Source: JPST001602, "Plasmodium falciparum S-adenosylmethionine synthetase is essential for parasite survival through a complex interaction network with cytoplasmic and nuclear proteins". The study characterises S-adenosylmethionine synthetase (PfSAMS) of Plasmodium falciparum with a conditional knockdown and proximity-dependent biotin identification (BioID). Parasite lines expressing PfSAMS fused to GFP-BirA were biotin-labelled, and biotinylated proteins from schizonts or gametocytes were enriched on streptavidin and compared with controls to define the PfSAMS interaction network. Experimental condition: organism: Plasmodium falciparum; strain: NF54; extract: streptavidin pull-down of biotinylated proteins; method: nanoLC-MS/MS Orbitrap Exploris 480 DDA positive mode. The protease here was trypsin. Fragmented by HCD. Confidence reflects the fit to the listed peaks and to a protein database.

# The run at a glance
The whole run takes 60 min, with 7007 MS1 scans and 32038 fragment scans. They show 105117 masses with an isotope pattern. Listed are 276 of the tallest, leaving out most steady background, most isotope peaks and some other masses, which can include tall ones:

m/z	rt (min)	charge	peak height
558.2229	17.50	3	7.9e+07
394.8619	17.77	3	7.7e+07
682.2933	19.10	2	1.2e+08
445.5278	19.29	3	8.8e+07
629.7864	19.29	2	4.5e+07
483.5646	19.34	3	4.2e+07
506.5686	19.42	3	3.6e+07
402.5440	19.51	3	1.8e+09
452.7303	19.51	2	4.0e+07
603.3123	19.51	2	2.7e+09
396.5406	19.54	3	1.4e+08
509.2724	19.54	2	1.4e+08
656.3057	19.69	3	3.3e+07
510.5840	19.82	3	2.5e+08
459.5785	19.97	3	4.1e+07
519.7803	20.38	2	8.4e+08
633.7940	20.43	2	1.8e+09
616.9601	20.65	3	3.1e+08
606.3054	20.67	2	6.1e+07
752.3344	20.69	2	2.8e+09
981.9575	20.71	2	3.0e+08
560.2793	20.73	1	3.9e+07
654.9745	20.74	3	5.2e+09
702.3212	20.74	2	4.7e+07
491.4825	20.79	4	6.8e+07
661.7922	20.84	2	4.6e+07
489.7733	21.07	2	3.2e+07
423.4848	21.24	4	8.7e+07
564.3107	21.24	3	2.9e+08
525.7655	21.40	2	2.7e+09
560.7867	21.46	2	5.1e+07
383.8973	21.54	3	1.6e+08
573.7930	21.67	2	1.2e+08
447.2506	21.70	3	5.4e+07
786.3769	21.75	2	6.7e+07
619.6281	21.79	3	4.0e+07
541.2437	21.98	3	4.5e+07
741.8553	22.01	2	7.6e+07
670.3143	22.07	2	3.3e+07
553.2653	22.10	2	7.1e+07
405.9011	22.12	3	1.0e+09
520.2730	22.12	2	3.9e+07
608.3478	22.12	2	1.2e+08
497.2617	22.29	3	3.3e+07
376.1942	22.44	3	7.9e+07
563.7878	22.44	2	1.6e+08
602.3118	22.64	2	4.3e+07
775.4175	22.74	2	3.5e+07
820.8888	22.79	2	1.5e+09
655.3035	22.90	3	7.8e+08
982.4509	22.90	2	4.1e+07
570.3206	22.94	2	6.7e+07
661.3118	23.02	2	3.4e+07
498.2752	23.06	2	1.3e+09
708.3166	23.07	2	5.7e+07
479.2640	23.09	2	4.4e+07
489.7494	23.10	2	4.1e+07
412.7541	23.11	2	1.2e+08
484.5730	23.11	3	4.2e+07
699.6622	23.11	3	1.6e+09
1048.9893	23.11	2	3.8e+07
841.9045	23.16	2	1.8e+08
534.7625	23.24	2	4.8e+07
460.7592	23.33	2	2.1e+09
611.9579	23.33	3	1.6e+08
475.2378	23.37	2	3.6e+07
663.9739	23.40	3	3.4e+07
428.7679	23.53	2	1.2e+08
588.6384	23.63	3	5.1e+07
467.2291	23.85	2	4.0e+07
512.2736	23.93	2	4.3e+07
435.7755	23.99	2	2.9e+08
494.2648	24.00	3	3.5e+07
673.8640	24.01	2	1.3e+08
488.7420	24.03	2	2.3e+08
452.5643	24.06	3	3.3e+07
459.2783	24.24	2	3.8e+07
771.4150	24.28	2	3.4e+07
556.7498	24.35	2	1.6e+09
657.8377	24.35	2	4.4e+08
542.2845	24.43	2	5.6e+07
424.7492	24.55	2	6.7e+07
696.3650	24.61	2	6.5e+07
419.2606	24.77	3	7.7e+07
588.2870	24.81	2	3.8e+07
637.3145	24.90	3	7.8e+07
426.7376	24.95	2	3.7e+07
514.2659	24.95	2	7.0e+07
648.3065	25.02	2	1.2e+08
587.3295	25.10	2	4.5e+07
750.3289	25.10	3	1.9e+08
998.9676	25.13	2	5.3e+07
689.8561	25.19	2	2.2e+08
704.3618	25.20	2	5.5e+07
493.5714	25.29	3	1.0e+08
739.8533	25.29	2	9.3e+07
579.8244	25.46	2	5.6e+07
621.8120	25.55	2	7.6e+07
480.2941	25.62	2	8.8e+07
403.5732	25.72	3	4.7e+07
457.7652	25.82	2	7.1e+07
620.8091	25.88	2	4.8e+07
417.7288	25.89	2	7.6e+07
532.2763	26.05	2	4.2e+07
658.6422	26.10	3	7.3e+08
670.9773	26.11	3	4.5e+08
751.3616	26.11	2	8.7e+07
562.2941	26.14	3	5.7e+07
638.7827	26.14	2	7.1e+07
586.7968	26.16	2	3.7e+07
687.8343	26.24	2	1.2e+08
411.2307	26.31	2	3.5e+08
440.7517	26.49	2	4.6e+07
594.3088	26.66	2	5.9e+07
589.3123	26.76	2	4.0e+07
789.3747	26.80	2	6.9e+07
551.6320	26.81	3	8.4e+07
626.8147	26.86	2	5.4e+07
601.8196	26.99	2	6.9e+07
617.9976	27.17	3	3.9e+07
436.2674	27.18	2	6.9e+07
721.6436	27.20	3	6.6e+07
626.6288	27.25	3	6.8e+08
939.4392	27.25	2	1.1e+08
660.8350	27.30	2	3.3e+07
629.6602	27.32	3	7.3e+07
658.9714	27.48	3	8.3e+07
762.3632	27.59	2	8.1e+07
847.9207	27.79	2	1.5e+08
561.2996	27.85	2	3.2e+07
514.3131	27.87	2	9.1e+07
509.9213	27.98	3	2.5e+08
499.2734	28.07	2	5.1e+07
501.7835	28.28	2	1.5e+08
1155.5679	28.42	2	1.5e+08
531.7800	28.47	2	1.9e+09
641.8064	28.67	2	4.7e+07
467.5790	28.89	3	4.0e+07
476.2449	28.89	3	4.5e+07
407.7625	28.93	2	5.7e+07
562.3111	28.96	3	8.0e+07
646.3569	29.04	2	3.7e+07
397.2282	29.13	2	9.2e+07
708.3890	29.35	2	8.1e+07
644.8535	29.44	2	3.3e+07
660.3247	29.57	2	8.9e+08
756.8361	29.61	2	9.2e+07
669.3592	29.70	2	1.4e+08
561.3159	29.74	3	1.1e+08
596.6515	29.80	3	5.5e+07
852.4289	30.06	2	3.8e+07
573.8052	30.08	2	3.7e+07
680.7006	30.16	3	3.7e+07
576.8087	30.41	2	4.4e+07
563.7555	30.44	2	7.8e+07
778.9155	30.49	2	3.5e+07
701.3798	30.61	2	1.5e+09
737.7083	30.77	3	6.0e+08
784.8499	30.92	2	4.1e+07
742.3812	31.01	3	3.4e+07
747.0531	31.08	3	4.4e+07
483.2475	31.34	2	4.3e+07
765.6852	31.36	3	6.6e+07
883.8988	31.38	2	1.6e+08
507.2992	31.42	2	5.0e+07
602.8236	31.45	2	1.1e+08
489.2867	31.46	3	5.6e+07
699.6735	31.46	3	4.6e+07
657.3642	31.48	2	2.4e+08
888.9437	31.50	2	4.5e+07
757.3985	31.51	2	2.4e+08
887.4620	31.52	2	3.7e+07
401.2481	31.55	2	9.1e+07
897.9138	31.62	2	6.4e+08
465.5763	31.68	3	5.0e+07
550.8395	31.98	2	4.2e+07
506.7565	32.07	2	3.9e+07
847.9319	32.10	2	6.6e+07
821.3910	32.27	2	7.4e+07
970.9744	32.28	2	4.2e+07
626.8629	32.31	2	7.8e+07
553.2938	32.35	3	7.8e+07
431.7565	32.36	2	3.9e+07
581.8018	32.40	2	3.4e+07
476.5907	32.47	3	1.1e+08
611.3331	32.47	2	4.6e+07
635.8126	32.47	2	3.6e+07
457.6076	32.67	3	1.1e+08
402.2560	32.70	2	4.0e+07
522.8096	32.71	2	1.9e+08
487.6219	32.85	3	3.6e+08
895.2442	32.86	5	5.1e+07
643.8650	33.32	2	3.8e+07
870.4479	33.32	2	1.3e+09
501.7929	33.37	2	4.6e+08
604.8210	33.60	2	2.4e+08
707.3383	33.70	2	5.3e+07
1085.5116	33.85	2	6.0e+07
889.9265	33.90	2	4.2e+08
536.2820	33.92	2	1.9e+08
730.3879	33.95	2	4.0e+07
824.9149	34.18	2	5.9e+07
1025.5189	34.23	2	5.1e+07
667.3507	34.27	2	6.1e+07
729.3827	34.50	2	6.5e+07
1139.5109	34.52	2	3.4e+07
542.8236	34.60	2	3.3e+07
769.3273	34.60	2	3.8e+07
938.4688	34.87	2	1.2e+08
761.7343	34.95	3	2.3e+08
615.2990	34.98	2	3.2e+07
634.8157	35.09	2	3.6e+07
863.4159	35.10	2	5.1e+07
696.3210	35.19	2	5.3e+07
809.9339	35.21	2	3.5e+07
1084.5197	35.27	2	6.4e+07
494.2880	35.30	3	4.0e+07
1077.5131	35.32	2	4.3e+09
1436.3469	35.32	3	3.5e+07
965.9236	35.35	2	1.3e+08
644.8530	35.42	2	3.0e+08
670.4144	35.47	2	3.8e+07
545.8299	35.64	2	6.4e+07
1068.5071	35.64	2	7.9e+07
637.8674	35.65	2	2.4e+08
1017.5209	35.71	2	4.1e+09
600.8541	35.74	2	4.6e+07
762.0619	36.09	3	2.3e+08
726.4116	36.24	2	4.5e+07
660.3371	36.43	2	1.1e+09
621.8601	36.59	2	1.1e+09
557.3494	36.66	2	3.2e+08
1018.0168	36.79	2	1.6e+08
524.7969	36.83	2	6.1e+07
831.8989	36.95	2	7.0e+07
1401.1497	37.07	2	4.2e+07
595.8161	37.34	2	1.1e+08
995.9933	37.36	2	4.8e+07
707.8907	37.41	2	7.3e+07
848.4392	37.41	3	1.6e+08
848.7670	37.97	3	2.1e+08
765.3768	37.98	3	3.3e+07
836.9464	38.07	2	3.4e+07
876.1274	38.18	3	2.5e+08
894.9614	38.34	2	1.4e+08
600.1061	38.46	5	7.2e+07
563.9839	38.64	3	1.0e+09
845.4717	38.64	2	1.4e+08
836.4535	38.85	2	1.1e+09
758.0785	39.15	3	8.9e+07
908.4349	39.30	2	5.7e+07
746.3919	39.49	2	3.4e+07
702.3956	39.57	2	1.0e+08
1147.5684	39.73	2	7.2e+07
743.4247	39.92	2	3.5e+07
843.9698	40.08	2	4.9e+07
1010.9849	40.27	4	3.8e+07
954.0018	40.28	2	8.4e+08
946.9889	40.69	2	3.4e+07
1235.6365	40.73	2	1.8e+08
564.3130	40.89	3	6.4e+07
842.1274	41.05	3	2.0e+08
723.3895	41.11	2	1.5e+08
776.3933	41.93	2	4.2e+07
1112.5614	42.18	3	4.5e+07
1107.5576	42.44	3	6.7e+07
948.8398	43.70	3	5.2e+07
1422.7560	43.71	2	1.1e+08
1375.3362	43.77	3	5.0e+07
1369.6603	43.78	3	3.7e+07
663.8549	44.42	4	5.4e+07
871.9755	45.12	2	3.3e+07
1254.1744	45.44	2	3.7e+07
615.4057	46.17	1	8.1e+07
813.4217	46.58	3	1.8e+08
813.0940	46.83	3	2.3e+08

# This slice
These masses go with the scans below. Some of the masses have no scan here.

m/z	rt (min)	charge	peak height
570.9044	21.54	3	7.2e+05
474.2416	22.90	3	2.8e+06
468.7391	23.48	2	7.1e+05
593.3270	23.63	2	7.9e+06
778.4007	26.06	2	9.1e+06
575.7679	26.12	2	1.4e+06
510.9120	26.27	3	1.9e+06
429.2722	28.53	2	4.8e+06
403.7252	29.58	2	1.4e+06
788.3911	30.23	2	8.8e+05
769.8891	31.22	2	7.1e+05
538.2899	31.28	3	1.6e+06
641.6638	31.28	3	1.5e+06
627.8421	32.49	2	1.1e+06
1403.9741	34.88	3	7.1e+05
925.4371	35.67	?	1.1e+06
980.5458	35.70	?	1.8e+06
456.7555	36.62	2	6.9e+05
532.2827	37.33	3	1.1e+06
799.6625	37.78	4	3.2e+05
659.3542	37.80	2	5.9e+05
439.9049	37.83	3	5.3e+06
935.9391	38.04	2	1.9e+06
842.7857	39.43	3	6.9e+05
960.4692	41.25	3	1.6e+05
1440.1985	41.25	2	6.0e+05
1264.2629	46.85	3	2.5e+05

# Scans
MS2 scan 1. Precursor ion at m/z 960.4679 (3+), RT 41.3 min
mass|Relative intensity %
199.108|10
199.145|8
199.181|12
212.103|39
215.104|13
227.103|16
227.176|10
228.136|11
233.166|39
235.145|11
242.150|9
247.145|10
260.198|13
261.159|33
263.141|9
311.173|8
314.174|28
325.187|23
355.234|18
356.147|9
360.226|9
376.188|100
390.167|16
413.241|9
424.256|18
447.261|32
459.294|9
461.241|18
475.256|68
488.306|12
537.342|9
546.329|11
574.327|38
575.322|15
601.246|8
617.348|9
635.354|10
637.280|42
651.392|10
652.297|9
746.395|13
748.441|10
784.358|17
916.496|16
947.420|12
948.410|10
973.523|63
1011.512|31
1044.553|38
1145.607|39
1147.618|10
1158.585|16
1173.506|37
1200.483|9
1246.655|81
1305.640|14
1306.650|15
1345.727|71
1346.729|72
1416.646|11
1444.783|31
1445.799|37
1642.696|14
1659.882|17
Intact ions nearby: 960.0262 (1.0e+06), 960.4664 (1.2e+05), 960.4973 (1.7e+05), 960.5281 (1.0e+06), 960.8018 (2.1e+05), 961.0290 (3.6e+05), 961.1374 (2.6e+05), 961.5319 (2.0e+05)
Matches:
1. VYPNIPVNLLNPEENPEYFPDYDK [highly likely]
Annotated peaks: 637.280: y5, 1173.506: y9, 1445.799: b13-H2O, 784.358: y6, 1642.696: y13, 947.420: y7, 235.145: a2, 263.141: b2
Probable second peptide in the scan: FIDVVVTTAGGIEEDIIK, charge 2, m/z 960.03; its peaks: 260.198: y2, 261.159: b2, 376.188: b3, 475.256: b4, 574.327: b5, 746.395: y6, 973.523: y9, 1145.607: y11, 1246.655: y12, 1345.727: y13

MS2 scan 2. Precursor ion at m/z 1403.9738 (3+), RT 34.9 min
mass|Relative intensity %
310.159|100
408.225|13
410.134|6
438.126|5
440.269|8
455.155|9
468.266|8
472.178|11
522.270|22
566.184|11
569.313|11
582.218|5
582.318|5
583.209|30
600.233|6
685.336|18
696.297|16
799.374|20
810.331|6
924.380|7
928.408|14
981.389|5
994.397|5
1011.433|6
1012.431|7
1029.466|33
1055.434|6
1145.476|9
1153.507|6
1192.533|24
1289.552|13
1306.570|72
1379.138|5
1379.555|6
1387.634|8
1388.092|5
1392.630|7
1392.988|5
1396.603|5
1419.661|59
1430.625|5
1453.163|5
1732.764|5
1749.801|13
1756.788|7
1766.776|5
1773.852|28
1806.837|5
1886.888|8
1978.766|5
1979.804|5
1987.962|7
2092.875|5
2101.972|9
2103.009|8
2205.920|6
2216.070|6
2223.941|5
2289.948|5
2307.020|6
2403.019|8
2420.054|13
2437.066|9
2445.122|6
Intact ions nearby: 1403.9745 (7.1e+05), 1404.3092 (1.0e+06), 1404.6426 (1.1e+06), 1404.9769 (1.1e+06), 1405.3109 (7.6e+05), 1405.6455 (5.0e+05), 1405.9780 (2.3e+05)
Matches:
1. QDNNQLNNSMENHNINDLNTLK(+226.08)INYTENYNFNK [highly likely]
Annotated peaks: 1306.570: y10, 1419.661: y11, 1029.466: y8, 583.209: b5-NH3, 1773.852: y12, 1192.533: y9, 522.270: y4, 799.374: y6, 685.336: y5, 696.297: b6-NH3, 928.408: y7, 2420.054: b21-NH3, 408.225: y3, 1289.552: y10-NH3, 472.178: b4, 569.313: int. TLK(+226.08), 455.155: b4-NH3, 2101.972: y15, 2437.066: b21, 1387.634: b22-NH3++, 440.269: int. LK(+226.08)-CO, 1886.888: y13, 468.266: int. LK(+226.08), 1756.788: y12-NH3, 1012.431: y8-NH3, 1987.962: y14, 924.380: b8-NH3, 2205.920: b19-NH3, 600.233: b5, 1011.433: b9-NH3, 810.331: b7-NH3, 1153.507: b20-H2O++, 1453.163: y22-NH3++, 1766.776: b15, 1978.766: b17-NH3, 582.218: b5-H2O

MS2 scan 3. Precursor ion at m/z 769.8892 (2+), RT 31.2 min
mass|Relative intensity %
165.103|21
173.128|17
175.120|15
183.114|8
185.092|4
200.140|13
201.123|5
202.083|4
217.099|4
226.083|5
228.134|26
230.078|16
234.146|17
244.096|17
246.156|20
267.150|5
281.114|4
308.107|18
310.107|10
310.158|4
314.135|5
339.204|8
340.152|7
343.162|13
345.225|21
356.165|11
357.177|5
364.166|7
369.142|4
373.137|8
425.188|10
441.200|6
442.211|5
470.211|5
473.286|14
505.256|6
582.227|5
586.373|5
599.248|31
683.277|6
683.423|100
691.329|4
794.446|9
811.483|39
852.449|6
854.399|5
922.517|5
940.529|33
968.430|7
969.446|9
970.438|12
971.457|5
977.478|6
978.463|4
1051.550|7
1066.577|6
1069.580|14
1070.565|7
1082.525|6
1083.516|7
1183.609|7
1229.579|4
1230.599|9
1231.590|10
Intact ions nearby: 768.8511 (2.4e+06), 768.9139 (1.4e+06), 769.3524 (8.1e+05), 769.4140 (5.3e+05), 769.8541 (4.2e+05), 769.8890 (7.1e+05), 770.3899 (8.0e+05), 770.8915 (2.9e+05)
Matches:
1. (-17.03)-QMLNEEQPLQVAR [almost certain]
Annotated peaks: 683.423: y6, 811.483: y7, 940.529: y8, 599.248: b5, 228.134: int. LN, 345.225: y3, 246.156: y2, 244.096: int. NE, 175.120: y1, 473.286: y4, 1069.580: y9, 200.140: int. LN-CO, 356.165: b3, 794.446: y7-NH3, 373.137: int. NEE, 339.204: int. QPL, 1051.550: y9-H2O, 1183.609: y10, 470.211: b4, 357.177: int. LNE, 226.083: int. NE-H2O, 922.517: y8-H2O, 442.211: a4, 582.227: b5-NH3, 586.373: y5

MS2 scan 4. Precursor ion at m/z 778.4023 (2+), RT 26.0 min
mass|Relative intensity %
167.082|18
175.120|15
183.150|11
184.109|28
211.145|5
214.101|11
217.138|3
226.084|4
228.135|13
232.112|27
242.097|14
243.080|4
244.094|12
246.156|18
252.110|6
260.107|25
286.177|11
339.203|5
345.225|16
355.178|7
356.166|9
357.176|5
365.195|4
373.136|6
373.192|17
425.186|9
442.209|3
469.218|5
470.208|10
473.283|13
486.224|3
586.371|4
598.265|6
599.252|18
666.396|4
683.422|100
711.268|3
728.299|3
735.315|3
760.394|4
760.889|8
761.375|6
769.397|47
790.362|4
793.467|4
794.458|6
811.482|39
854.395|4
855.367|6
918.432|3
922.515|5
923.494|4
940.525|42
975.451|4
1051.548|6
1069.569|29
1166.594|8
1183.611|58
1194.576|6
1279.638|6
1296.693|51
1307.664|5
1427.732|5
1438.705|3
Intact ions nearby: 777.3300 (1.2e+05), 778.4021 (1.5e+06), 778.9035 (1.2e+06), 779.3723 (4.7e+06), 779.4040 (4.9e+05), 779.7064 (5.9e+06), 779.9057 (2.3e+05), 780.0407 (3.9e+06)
Relative to scan 3, the neutral mass is about 17.03 Da heavier. Shared peaks include scan 3's y3, y4, y5, y6, y7, y8, y9 and y10. Moved by the same mass: scan 3's b3 to 373.192.
Matches:
1. QMLNEEQPLQVAR [almost certain]
Annotated peaks: 683.422: y6, 1183.611: y10, 1296.693: y11, 769.397: precursor-H2O++, 940.525: y8, 811.482: y7, 1069.569: y9, 232.112: a2, 260.107: b2, 599.252: b5-NH3, 246.156: y2, 373.192: b3, 345.225: y3, 175.120: y1, 242.097: b2-H2O, 228.135: int. LN, 473.283: y4, 244.094: int. NE, 183.150: int. PL-CO, 470.208: b4-NH3, 356.166: b3-NH3, 1166.594: y10-NH3, 355.178: b3-H2O, 598.265: b5-H2O, 794.458: y7-NH3, 373.136: int. NEE, 855.367: b7-H2O, 1051.548: y9-H2O, 922.515: y8-H2O, 357.176: int. LNE, 211.145: int. PL, 339.203: int. QPL, 1427.732: y12, 243.080: b2-NH3, 923.494: y8-NH3, 586.371: y5, 226.084: int. NE-H2O, 666.396: y6-NH3, 728.299: b6-NH3, 486.224: int. LNEE

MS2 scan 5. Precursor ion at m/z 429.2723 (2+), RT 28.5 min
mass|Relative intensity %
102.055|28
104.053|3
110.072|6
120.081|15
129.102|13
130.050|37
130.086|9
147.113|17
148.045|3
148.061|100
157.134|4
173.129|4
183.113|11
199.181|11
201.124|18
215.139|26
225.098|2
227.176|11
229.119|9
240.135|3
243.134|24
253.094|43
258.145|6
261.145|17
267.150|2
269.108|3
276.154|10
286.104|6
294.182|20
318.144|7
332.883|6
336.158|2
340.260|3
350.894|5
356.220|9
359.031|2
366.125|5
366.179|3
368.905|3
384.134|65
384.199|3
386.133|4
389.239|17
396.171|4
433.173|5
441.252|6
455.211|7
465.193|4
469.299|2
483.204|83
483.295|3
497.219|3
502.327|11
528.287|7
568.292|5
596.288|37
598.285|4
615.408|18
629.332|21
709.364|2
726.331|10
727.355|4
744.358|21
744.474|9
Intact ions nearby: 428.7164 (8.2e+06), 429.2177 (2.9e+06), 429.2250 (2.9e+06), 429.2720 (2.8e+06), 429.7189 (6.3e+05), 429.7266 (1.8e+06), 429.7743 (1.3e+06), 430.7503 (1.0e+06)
Matches:
1. IEIILEK [more likely than not]
Annotated peaks: 102.055: E immonium, 215.139: a2, 243.134: b2, 615.408: y5, 147.113: y1, 389.239: y3, 129.102: y1-H2O, 502.327: y4, 276.154: y2, 130.086: y1-NH3, 356.220: b3, 258.145: y2-H2O, 469.299: b4

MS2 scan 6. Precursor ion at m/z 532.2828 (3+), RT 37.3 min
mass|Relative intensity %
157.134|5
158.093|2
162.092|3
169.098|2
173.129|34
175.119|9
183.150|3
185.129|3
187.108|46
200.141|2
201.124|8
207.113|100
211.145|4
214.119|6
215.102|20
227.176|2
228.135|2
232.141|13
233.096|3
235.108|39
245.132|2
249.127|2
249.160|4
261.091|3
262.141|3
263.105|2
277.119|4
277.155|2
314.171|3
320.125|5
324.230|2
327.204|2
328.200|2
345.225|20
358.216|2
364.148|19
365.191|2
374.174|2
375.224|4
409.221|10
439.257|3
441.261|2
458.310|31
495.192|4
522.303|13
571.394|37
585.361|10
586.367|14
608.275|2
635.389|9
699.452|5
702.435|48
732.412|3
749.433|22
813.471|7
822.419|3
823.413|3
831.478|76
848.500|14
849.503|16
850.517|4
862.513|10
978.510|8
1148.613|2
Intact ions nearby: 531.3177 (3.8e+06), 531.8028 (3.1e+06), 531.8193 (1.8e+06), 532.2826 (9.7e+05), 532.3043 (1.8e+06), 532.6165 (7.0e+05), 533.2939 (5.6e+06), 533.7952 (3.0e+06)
Matches:
1. IADFGLGVYDHFLK [highly likely]
Annotated peaks: 978.510: y8, 157.134: a2, 822.419: y6, 185.129: b2, 1148.613: y10
Probable second peptide in the scan: DVVNLLSFR, charge 2, m/z 531.80; its peaks: 175.119: y1, 215.102: b2, 314.171: b3, 409.221: y3, 522.303: y4, 635.389: y5, 749.433: y6, 848.500: y7

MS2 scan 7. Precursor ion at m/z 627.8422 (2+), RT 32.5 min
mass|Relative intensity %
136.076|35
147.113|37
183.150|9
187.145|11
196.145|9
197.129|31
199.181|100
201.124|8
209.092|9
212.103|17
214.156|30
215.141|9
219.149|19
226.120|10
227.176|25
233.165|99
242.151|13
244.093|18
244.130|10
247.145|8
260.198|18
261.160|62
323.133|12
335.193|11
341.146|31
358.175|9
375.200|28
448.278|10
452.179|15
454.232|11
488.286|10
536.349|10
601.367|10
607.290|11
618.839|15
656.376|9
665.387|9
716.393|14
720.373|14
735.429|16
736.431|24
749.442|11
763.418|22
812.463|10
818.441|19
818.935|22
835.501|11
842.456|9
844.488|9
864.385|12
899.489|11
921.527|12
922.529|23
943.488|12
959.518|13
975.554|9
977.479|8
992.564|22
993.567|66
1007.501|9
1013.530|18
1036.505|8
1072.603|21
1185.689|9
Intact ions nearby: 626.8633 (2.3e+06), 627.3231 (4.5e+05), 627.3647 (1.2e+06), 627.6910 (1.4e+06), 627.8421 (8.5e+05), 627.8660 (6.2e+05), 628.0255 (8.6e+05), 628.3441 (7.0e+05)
Matches:
1. QINSFEYIIK [almost certain]
Annotated peaks: 147.113: y1, 136.076: Y immonium, 214.156: a2, 1013.530: y8, 260.198: y2, 618.839: precursor-H2O++, 242.151: b2, 864.385: b7-H2O, 899.489: y7, 812.463: y6, 536.349: y4, 665.387: y5, 977.479: b8-H2O
Probable second peptide in the scan: FLASVSTVLTSK, charge 2, m/z 626.86; its peaks: 261.160: b2, 335.193: y3, 448.278: y4, 735.429: y7, 921.527: y9, 992.564: y10

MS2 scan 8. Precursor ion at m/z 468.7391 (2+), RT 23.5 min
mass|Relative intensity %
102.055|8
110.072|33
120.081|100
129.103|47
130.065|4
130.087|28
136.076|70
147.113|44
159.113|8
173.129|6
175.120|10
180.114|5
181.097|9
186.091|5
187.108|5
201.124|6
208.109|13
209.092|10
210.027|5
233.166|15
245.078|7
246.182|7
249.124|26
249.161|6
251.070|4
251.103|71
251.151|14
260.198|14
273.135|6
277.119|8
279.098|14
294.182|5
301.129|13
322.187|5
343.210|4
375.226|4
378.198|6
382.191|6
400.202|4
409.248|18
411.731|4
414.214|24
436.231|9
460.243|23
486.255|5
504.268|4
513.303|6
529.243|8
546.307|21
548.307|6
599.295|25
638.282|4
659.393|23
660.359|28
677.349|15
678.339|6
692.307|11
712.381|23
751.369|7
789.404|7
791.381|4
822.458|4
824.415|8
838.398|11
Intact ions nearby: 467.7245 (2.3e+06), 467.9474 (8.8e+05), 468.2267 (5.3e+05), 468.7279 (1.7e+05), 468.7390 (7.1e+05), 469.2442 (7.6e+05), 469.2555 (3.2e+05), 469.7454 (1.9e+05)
Matches:
1. FEGVEDLK [almost certain]
Annotated peaks: 120.081: F immonium, 129.103: y1-H2O, 147.113: y1, 660.359: y6, 130.087: y1-NH3, 249.124: a2, 260.198: y2, 102.055: E immonium, 277.119: b2, 789.404: y7, 486.255: y4-H2O, 375.226: y3, 504.268: y4

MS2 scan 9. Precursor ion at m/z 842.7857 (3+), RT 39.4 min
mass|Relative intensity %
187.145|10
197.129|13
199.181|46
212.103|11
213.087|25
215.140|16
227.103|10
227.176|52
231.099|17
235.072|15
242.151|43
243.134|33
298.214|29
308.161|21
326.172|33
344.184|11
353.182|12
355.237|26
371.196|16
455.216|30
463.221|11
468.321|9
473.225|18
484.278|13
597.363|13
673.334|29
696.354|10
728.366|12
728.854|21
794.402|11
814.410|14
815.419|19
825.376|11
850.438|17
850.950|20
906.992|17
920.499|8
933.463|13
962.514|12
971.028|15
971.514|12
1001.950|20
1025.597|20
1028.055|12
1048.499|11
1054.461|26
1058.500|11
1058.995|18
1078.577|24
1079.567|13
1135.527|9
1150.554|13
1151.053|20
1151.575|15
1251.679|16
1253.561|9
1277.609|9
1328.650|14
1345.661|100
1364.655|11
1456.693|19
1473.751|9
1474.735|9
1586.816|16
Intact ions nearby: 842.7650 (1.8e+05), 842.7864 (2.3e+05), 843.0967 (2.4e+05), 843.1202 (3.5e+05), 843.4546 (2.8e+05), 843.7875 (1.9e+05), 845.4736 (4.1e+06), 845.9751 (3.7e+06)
Matches:
1. ETIEIQIILQPLSDKDNISNDK [almost certain]
Annotated peaks: 1345.661: y12, 326.172: b3-H2O, 455.216: b4-H2O, 673.334: y12++, 355.237: int. IQI, 213.087: b2-H2O, 728.854: y13-NH3++, 1456.693: y13-NH3, 473.225: b4, 906.992: y16++, 850.438: y15++, 231.099: b2, 1586.816: y14, 371.196: int. EIQ, 971.028: y17++, 1328.650: y12-NH3, 484.278: int. IEIQ, 933.463: y8, 962.514: y17-NH3++, 728.366: y13-H2O++, 353.182: int. EIQ-H2O, 463.221: y4, 344.184: b3, 1048.499: y9, 696.354: b6-H2O, 468.321: int. IQII, 1135.527: y10

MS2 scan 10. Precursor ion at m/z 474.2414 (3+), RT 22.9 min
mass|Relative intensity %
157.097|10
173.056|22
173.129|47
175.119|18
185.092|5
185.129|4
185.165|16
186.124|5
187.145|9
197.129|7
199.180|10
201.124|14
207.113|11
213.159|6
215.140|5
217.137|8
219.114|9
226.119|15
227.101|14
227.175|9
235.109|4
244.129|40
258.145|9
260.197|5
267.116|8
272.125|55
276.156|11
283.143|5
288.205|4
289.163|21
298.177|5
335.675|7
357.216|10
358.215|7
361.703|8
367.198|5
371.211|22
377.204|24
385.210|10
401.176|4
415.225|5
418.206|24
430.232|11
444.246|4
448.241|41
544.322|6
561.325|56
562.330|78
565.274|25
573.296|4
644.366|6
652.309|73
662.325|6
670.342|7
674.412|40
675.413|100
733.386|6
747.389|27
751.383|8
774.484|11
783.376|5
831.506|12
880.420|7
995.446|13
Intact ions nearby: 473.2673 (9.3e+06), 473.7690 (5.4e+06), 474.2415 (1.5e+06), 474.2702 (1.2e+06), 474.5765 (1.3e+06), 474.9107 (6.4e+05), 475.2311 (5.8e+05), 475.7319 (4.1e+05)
Matches:
1. PSLKDEVSFENR [almost certain]
Annotated peaks: 652.309: y5, 565.274: y4, 418.206: y3, 289.163: y2, 175.119: y1, 995.446: y8, 385.210: b7++, 357.216: int. LKD, 157.097: a2, 335.675: b6++, 670.342: b6, 880.420: y7, 185.092: b2, 283.143: y4++, 298.177: b3, 444.246: int. SLKD, 401.176: y3-NH3

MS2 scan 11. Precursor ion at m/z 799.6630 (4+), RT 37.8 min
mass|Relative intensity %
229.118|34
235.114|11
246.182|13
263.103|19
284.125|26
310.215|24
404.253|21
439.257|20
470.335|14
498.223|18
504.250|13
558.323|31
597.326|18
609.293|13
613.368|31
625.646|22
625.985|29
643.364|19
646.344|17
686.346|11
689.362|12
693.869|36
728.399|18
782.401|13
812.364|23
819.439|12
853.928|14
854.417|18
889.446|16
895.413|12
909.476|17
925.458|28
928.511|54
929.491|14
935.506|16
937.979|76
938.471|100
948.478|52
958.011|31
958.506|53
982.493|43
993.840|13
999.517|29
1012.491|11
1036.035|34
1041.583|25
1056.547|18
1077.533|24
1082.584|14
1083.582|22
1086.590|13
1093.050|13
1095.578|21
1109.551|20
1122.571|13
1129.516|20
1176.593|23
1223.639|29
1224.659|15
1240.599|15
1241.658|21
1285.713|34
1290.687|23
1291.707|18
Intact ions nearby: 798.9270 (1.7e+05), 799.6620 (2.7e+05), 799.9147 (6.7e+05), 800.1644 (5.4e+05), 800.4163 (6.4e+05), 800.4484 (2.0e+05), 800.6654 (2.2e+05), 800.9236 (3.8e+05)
Matches:
1. SIANNVEFHLPVPADVDSPHFQTYIGTVK [highly likely]
Annotated peaks: 937.979: y17++, 1036.035: y19++, 625.985: y17+++ isotope, 284.125: int. PAD, 310.215: int. LPV, 1290.687: y11, 1176.593: y10-NH3, 625.646: y17+++, 1083.582: y20-H2O++, 404.253: y4, 498.223: int. PADVD, 597.326: y10++, 889.446: y16++, 853.928: y15++, 246.182: y2, 689.362: y12++, 1012.491: b9

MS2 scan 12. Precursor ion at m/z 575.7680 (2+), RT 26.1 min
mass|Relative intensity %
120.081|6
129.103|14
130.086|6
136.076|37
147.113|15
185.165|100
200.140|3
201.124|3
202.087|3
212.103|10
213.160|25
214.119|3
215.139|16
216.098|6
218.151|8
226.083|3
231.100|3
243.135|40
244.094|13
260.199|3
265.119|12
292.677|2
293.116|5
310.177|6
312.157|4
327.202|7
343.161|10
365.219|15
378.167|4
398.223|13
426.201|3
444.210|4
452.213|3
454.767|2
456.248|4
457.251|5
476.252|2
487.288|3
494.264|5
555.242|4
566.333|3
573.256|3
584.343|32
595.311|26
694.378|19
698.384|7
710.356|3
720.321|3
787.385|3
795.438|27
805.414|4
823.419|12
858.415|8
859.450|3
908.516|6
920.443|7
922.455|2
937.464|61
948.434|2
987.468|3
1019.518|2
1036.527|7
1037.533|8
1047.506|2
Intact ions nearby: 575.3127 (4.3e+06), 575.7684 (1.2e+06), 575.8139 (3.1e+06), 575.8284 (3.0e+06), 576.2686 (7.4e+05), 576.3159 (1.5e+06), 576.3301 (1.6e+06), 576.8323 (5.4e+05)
Matches:
1. YEAC(+57.02)GIFYK [almost certain]
Annotated peaks: 136.076: Y immonium, 147.113: y1, 129.103: y1-H2O, 265.119: a2, 858.415: y7, 130.086: y1-NH3, 310.177: y2, 120.081: F immonium, 457.251: y3, 293.116: b2, 987.468: y8, 787.385: y6
Probable second peptide in the scan: IELPNPPTAAK, charge 2, m/z 575.83; its peaks: 218.151: y2, 243.135: b2, 487.288: y5, 584.343: y6, 698.384: y7, 795.438: y8

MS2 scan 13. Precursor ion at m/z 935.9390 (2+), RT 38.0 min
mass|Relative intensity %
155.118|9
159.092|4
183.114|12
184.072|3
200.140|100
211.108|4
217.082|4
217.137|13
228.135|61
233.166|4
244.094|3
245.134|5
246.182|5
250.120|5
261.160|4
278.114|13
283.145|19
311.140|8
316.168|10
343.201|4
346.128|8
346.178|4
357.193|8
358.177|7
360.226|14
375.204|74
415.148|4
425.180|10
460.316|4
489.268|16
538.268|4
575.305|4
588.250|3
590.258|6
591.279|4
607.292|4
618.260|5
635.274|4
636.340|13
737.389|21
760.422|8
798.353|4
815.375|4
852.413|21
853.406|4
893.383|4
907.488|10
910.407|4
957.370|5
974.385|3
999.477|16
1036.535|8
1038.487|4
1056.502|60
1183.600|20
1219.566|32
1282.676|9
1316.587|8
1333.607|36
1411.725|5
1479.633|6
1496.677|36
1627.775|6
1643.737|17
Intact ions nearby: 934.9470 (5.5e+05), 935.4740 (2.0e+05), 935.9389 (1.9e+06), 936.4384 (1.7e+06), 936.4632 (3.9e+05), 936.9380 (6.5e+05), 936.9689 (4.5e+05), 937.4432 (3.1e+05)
Matches:
1. NLFYNYGFDTFENVK [almost certain]
Annotated peaks: 200.140: a2, 375.204: b3, 228.135: b2, 1056.502: y9, 1496.677: y12, 1333.607: y11, 1219.566: y10, 852.413: y7, 737.389: y6, 283.145: int. FY-CO, 1643.737: y13, 489.268: y4, 999.477: y8, 360.226: y3, 636.340: y5, 278.114: int. YN, 425.180: int. FYN, 1316.587: y11-NH3, 357.193: b3-H2O, 311.140: int. FY, 358.177: b3-NH3, 1479.633: y12-NH3, 250.120: int. YN-CO, 246.182: y2, 217.082: int. DT, 798.353: b6-NH3, 343.201: y3-NH3, 1038.487: y9-H2O, 815.375: b6, 233.166: int. LF-CO, 261.160: int. LF, 211.108: b2-NH3, 538.268: b4, 244.094: int. EN, 588.250: int. FYNY

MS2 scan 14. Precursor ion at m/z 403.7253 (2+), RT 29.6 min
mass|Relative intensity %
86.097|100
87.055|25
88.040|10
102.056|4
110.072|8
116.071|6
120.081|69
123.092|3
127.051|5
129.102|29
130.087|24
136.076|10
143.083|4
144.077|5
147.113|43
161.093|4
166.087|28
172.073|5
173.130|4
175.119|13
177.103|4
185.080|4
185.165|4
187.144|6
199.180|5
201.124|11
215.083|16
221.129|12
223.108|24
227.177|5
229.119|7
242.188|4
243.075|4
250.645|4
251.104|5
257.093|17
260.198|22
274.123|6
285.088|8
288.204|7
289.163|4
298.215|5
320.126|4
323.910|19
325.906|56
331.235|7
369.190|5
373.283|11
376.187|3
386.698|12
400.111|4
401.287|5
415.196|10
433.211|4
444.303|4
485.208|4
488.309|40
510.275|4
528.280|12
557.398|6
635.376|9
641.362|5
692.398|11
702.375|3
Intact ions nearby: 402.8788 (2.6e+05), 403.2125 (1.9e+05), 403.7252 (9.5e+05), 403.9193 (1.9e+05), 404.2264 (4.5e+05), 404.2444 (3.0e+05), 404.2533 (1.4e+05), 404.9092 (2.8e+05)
Matches:
1. NGFDLLK [almost certain]
Annotated peaks: 86.097: L/I immonium, 120.081: F immonium, 147.113: y1, 488.309: y4, 129.102: y1-H2O, 87.055: a1, 130.087: y1-NH3, 260.198: y2, 373.283: y3, 692.398: y6, 201.124: int. DL-CO, 88.040: D immonium, 635.376: y5, 229.119: int. DL, 227.177: int. LL, 172.073: b2, 144.077: a2, 199.180: int. LL-CO, 242.188: y2-H2O, 320.126: int. GFD, 433.211: int. GFDL, 376.187: int. FDL

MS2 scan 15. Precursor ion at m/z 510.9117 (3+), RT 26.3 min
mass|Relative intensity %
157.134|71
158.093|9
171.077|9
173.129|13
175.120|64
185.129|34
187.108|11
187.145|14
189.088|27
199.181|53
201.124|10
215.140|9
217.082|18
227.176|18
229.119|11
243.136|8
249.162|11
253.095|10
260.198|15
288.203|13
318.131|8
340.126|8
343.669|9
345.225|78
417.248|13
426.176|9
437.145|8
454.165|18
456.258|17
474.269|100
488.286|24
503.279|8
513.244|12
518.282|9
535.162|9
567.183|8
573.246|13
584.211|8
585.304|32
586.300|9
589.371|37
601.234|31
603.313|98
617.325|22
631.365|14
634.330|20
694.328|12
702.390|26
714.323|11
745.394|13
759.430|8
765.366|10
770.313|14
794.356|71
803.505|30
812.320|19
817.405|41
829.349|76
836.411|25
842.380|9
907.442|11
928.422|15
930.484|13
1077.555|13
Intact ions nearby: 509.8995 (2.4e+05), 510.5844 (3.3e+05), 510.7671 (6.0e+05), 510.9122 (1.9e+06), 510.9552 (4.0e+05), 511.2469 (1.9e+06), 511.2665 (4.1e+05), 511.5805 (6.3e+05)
Matches:
1. NSDHFIDVEEGIR [almost certain]
Annotated peaks: 474.269: y4, 603.313: y5, 345.225: y3, 829.349: b7, 175.120: y1, 817.405: y7, 585.304: y5-H2O, 601.234: b5, 702.390: y6, 812.320: b7-NH3, 454.165: b4, 456.258: y4-H2O, 928.422: b8, 573.246: a5, 288.203: y2, 930.484: y8, 1077.555: y9, 513.244: int. DHFI, 229.119: int. ID, 714.323: b6, 201.124: int. ID-CO, 253.095: int. DH, 158.093: y1-NH3, 426.176: a4, 584.211: b5-NH3, 340.126: int. SDH, 437.145: b4-NH3

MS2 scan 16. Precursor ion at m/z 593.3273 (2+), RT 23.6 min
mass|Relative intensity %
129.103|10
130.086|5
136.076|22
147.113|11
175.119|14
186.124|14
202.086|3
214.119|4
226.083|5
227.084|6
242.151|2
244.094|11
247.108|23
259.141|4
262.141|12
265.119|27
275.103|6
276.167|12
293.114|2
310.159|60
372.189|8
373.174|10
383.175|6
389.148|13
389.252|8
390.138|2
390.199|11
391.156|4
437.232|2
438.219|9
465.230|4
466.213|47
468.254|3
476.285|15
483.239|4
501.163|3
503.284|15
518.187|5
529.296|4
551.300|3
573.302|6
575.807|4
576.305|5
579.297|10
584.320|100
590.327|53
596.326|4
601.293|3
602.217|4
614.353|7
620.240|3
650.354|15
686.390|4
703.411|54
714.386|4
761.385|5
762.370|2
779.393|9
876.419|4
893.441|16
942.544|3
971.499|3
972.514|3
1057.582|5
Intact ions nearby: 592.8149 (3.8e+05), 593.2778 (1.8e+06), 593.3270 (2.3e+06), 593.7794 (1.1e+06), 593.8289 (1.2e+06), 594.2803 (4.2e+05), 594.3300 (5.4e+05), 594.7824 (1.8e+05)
Matches:
1. QK(+226.08)INSLTR [highly likely]
Annotated peaks: 584.320: precursor-H2O++, 703.411: y6, 590.327: y5, 466.213: b2-NH3, 476.285: y4, 175.119: y1, 276.167: y2, 390.199: b5-H2O++, 579.297: b3-NH3, 779.393: b5-H2O, 389.252: y3, 573.302: y5-NH3, 1057.582: y7, 483.239: b2, 465.230: b2-H2O, 596.326: b3, 259.141: y2-NH3, 686.390: y6-NH3, 529.296: y7++

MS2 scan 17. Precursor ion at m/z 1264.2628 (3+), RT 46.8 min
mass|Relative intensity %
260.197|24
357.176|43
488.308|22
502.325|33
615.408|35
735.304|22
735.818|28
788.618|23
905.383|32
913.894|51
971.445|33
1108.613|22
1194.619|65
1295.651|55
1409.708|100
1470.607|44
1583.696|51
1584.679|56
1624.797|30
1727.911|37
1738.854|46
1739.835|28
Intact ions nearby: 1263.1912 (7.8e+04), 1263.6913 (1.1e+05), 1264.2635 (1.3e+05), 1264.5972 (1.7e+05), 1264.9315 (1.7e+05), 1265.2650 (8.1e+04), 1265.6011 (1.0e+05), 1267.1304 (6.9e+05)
Matches:
1. DIFEDSYNKDNEINELLDDVNTSTFEDIEIIK [highly likely]
Annotated peaks: 1409.708: y12, 1194.619: y10, 1295.651: y11, 913.894: b15++, 1583.696: b13, 1738.854: y15, 1470.607: b12, 357.176: int. NEI, 615.408: y5, 502.325: y4, 905.383: b15-NH3++, 735.818: b12++, 260.197: y2

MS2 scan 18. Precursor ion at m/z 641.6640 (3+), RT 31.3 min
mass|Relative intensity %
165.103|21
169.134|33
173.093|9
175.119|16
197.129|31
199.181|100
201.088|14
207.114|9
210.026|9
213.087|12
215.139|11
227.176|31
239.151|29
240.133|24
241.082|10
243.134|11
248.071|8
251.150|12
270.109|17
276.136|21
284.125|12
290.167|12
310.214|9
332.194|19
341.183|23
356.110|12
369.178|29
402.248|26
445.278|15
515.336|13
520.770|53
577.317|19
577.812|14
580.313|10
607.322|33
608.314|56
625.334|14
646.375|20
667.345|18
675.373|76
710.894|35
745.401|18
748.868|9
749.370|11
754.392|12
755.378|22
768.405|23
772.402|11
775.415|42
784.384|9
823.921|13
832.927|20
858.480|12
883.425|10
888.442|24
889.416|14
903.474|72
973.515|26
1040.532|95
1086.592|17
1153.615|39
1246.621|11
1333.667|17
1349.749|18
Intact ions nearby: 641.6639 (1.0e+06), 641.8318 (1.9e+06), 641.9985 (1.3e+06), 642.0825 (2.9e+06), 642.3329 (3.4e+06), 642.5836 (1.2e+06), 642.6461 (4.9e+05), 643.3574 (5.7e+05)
Matches:
1. IIEAYSC(+57.02)IDLHYIGQK [almost certain]
Annotated peaks: 199.181: a2, 227.176: b2, 973.515: y8, 332.194: y3, 745.401: y6, 1333.667: y11, 1086.592: y9, 445.278: y4, 858.480: y7, 1246.621: y10, 749.370: y12++ isotope, 748.868: y12++, 784.384: y13++
Probable second peptide in the scan: QKPDGVFQEDAPVIHQEMIGGLR, charge 4, m/z 641.83; its peaks: 175.119: y1, 402.248: y4, 625.334: b6, 646.375: y6, 772.402: b7, 775.415: y7, 903.474: y8, 1040.532: y9, 1153.615: y10

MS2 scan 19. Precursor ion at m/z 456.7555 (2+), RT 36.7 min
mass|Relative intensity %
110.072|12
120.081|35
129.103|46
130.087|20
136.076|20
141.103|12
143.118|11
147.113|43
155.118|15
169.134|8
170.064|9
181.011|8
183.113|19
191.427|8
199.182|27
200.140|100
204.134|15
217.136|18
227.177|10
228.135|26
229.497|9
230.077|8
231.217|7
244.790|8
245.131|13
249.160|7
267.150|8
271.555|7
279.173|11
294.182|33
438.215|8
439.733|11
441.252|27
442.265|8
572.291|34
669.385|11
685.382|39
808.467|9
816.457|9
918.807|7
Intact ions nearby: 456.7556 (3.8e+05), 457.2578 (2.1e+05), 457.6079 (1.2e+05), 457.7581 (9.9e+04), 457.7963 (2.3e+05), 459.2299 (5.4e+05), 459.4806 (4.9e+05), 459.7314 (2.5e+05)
Matches:
1. NIIMFFK [almost certain]
Annotated peaks: 200.140: a2, 129.103: y1-H2O, 147.113: y1, 685.382: y5, 120.081: F immonium, 572.291: y4, 294.182: y2, 199.182: int. II-CO, 441.252: y3, 228.135: b2, 130.087: y1-NH3, 217.136: int. IM-CO, 245.131: int. IM, 227.177: int. II

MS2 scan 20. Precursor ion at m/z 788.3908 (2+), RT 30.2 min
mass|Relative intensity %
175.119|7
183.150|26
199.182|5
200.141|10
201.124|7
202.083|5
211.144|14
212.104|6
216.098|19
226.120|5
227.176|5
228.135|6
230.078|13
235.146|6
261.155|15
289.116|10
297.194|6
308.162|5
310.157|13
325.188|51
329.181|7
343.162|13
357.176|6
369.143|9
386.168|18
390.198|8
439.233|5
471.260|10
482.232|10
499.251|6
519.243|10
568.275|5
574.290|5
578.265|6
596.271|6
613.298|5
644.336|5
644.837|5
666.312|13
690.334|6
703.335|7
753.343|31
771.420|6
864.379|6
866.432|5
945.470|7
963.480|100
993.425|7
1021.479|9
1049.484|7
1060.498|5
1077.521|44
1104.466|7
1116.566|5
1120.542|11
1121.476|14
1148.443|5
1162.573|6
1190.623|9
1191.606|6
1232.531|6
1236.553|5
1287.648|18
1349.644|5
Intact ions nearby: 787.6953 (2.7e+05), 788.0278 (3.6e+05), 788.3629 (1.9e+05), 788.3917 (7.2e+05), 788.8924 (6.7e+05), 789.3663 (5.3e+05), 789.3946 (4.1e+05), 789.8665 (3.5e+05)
Matches:
1. SSNPLNPISFEENK [almost certain]
Annotated peaks: 963.480: y8, 325.188: int. NPL, 1077.521: y9, 753.343: y6, 183.150: int. PL-CO, 386.168: b4, 1287.648: y11, 261.155: y2, 211.144: int. PL, 666.312: y5, 519.243: y4, 482.232: b5-NH3, 289.116: b3, 200.141: int. LN-CO, 471.260: a5, 369.143: b4-NH3, 1190.623: y10, 390.198: y3, 945.470: y8-H2O, 703.335: int. PISFEE, 201.124: int. IS, 228.135: int. LN, 212.104: int. NP, 596.271: b6-NH3, 499.251: b5, 202.083: int. SN, 574.290: int. PISFE, 866.432: y7, 1060.498: y9-NH3, 644.837: y11++ isotope, 644.336: y11++, 613.298: b6, 439.233: int. NPLN
Probable second peptide in the scan: TNLQQEFEDYYK, charge 2, m/z 789.36; its peaks: 216.098: b2, 329.181: b3, 864.379: y6, 993.425: y7, 1121.476: y8

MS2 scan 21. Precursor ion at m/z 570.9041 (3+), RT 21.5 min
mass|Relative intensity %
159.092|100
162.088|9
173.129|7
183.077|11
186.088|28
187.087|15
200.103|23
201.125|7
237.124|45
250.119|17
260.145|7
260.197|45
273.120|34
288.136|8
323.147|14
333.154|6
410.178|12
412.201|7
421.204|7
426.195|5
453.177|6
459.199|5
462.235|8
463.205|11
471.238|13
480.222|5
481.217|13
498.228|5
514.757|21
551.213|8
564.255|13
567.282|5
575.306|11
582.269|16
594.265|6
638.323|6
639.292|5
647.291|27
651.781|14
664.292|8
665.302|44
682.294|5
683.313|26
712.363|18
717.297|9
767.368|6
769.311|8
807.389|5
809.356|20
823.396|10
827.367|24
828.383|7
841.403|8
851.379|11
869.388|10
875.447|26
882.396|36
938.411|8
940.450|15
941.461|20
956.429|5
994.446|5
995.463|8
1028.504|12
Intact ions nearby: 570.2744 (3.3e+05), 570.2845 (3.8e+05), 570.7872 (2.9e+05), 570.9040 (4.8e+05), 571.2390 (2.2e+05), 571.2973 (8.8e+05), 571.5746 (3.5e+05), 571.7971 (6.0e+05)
Matches:
1. NYMDDDEEKNFYK [highly likely]
Annotated peaks: 250.119: a2, 940.450: y7-NH3, 651.781: y10++, 717.297: y11++, 594.265: y9++

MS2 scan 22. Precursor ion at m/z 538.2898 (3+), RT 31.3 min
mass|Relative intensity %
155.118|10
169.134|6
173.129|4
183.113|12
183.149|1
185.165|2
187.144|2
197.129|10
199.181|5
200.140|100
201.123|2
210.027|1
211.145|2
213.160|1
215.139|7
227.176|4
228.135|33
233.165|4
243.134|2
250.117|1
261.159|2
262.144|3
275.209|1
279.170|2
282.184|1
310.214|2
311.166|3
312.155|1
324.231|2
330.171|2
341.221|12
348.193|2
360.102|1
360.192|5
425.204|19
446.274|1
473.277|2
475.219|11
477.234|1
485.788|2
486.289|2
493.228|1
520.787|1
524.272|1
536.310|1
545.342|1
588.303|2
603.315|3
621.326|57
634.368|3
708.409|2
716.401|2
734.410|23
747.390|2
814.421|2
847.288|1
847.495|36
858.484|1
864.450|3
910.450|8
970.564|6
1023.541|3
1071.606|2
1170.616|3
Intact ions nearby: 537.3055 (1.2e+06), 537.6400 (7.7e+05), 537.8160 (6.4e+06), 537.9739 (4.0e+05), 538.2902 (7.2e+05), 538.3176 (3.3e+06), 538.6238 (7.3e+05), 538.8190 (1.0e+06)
Matches:
1. IESLFIYDEDIKK [highly likely]
Annotated peaks: 910.450: y7, 215.139: a2, 1023.541: y8, 1170.616: y9, 486.289: y4-NH3, 330.171: b3, 747.390: y6, 243.134: b2, 275.209: y2, 312.155: b3-H2O
Probable second peptide in the scan: NIILPVYDK, charge 2, m/z 537.82; its peaks: 228.135: b2, 341.221: b3, 425.204: y3, 524.272: y4, 621.326: y5, 734.410: y6, 847.495: y7

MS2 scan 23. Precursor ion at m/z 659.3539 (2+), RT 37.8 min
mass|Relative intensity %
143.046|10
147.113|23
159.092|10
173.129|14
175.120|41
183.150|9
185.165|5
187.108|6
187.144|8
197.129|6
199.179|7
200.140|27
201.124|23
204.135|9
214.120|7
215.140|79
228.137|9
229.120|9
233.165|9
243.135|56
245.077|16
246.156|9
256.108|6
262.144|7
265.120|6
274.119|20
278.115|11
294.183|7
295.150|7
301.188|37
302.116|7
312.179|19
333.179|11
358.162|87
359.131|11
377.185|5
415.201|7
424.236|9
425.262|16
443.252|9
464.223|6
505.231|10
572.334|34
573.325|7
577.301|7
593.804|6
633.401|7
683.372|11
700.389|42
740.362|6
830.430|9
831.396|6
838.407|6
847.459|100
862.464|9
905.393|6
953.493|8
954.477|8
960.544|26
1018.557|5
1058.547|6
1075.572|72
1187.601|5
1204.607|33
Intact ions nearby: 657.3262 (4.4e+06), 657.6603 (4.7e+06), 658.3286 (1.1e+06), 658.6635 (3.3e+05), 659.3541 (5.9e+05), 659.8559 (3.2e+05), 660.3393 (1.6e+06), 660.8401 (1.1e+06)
Matches:
1. IEDIFQFLHR [almost certain]
Annotated peaks: 847.459: y6, 358.162: b3, 215.140: a2, 1075.572: y8, 243.135: b2, 700.389: y5, 175.120: y1, 572.334: y4, 1204.607: y9, 960.544: y7, 201.124: int. DI-CO, 312.179: y2, 425.262: y3, 245.077: int. ED, 683.372: y5-NH3, 505.231: int. EDIF, 424.236: y6++, 229.120: int. DI, 830.430: y6-NH3, 295.150: y2-NH3, 1058.547: y8-NH3, 593.804: y9-H2O++, 1187.601: y9-NH3

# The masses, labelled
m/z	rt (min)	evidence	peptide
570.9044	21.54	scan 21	NYMDDDEEKNFYK
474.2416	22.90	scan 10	PSLKDEVSFENR
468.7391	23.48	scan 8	FEGVEDLK
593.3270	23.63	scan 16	QK(+226.08)INSLTR
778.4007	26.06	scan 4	QMLNEEQPLQVAR
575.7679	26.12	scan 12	YEAC(+57.02)GIFYK
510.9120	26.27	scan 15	NSDHFIDVEEGIR
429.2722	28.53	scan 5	IEIILEK (uncertain)
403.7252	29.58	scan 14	NGFDLLK
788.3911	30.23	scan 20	SSNPLNPISFEENK
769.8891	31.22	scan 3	(-17.03)-QMLNEEQPLQVAR
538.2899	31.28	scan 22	IESLFIYDEDIKK
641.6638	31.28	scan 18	IIEAYSC(+57.02)IDLHYIGQK
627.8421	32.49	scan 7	QINSFEYIIK
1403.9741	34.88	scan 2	QDNNQLNNSMENHNINDLNTLK(+226.08)INYTENYNFNK
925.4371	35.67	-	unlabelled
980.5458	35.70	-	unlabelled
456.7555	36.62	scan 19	NIIMFFK
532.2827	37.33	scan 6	IADFGLGVYDHFLK
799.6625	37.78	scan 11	SIANNVEFHLPVPADVDSPHFQTYIGTVK
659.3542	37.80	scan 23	IEDIFQFLHR
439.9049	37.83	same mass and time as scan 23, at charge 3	IEDIFQFLHR
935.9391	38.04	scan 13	NLFYNYGFDTFENVK
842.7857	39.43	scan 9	ETIEIQIILQPLSDKDNISNDK
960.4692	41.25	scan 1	VYPNIPVNLLNPEENPEYFPDYDK
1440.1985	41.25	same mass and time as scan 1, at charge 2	VYPNIPVNLLNPEENPEYFPDYDK
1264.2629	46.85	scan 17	DIFEDSYNKDNEINELLDDVNTSTFEDIEIIK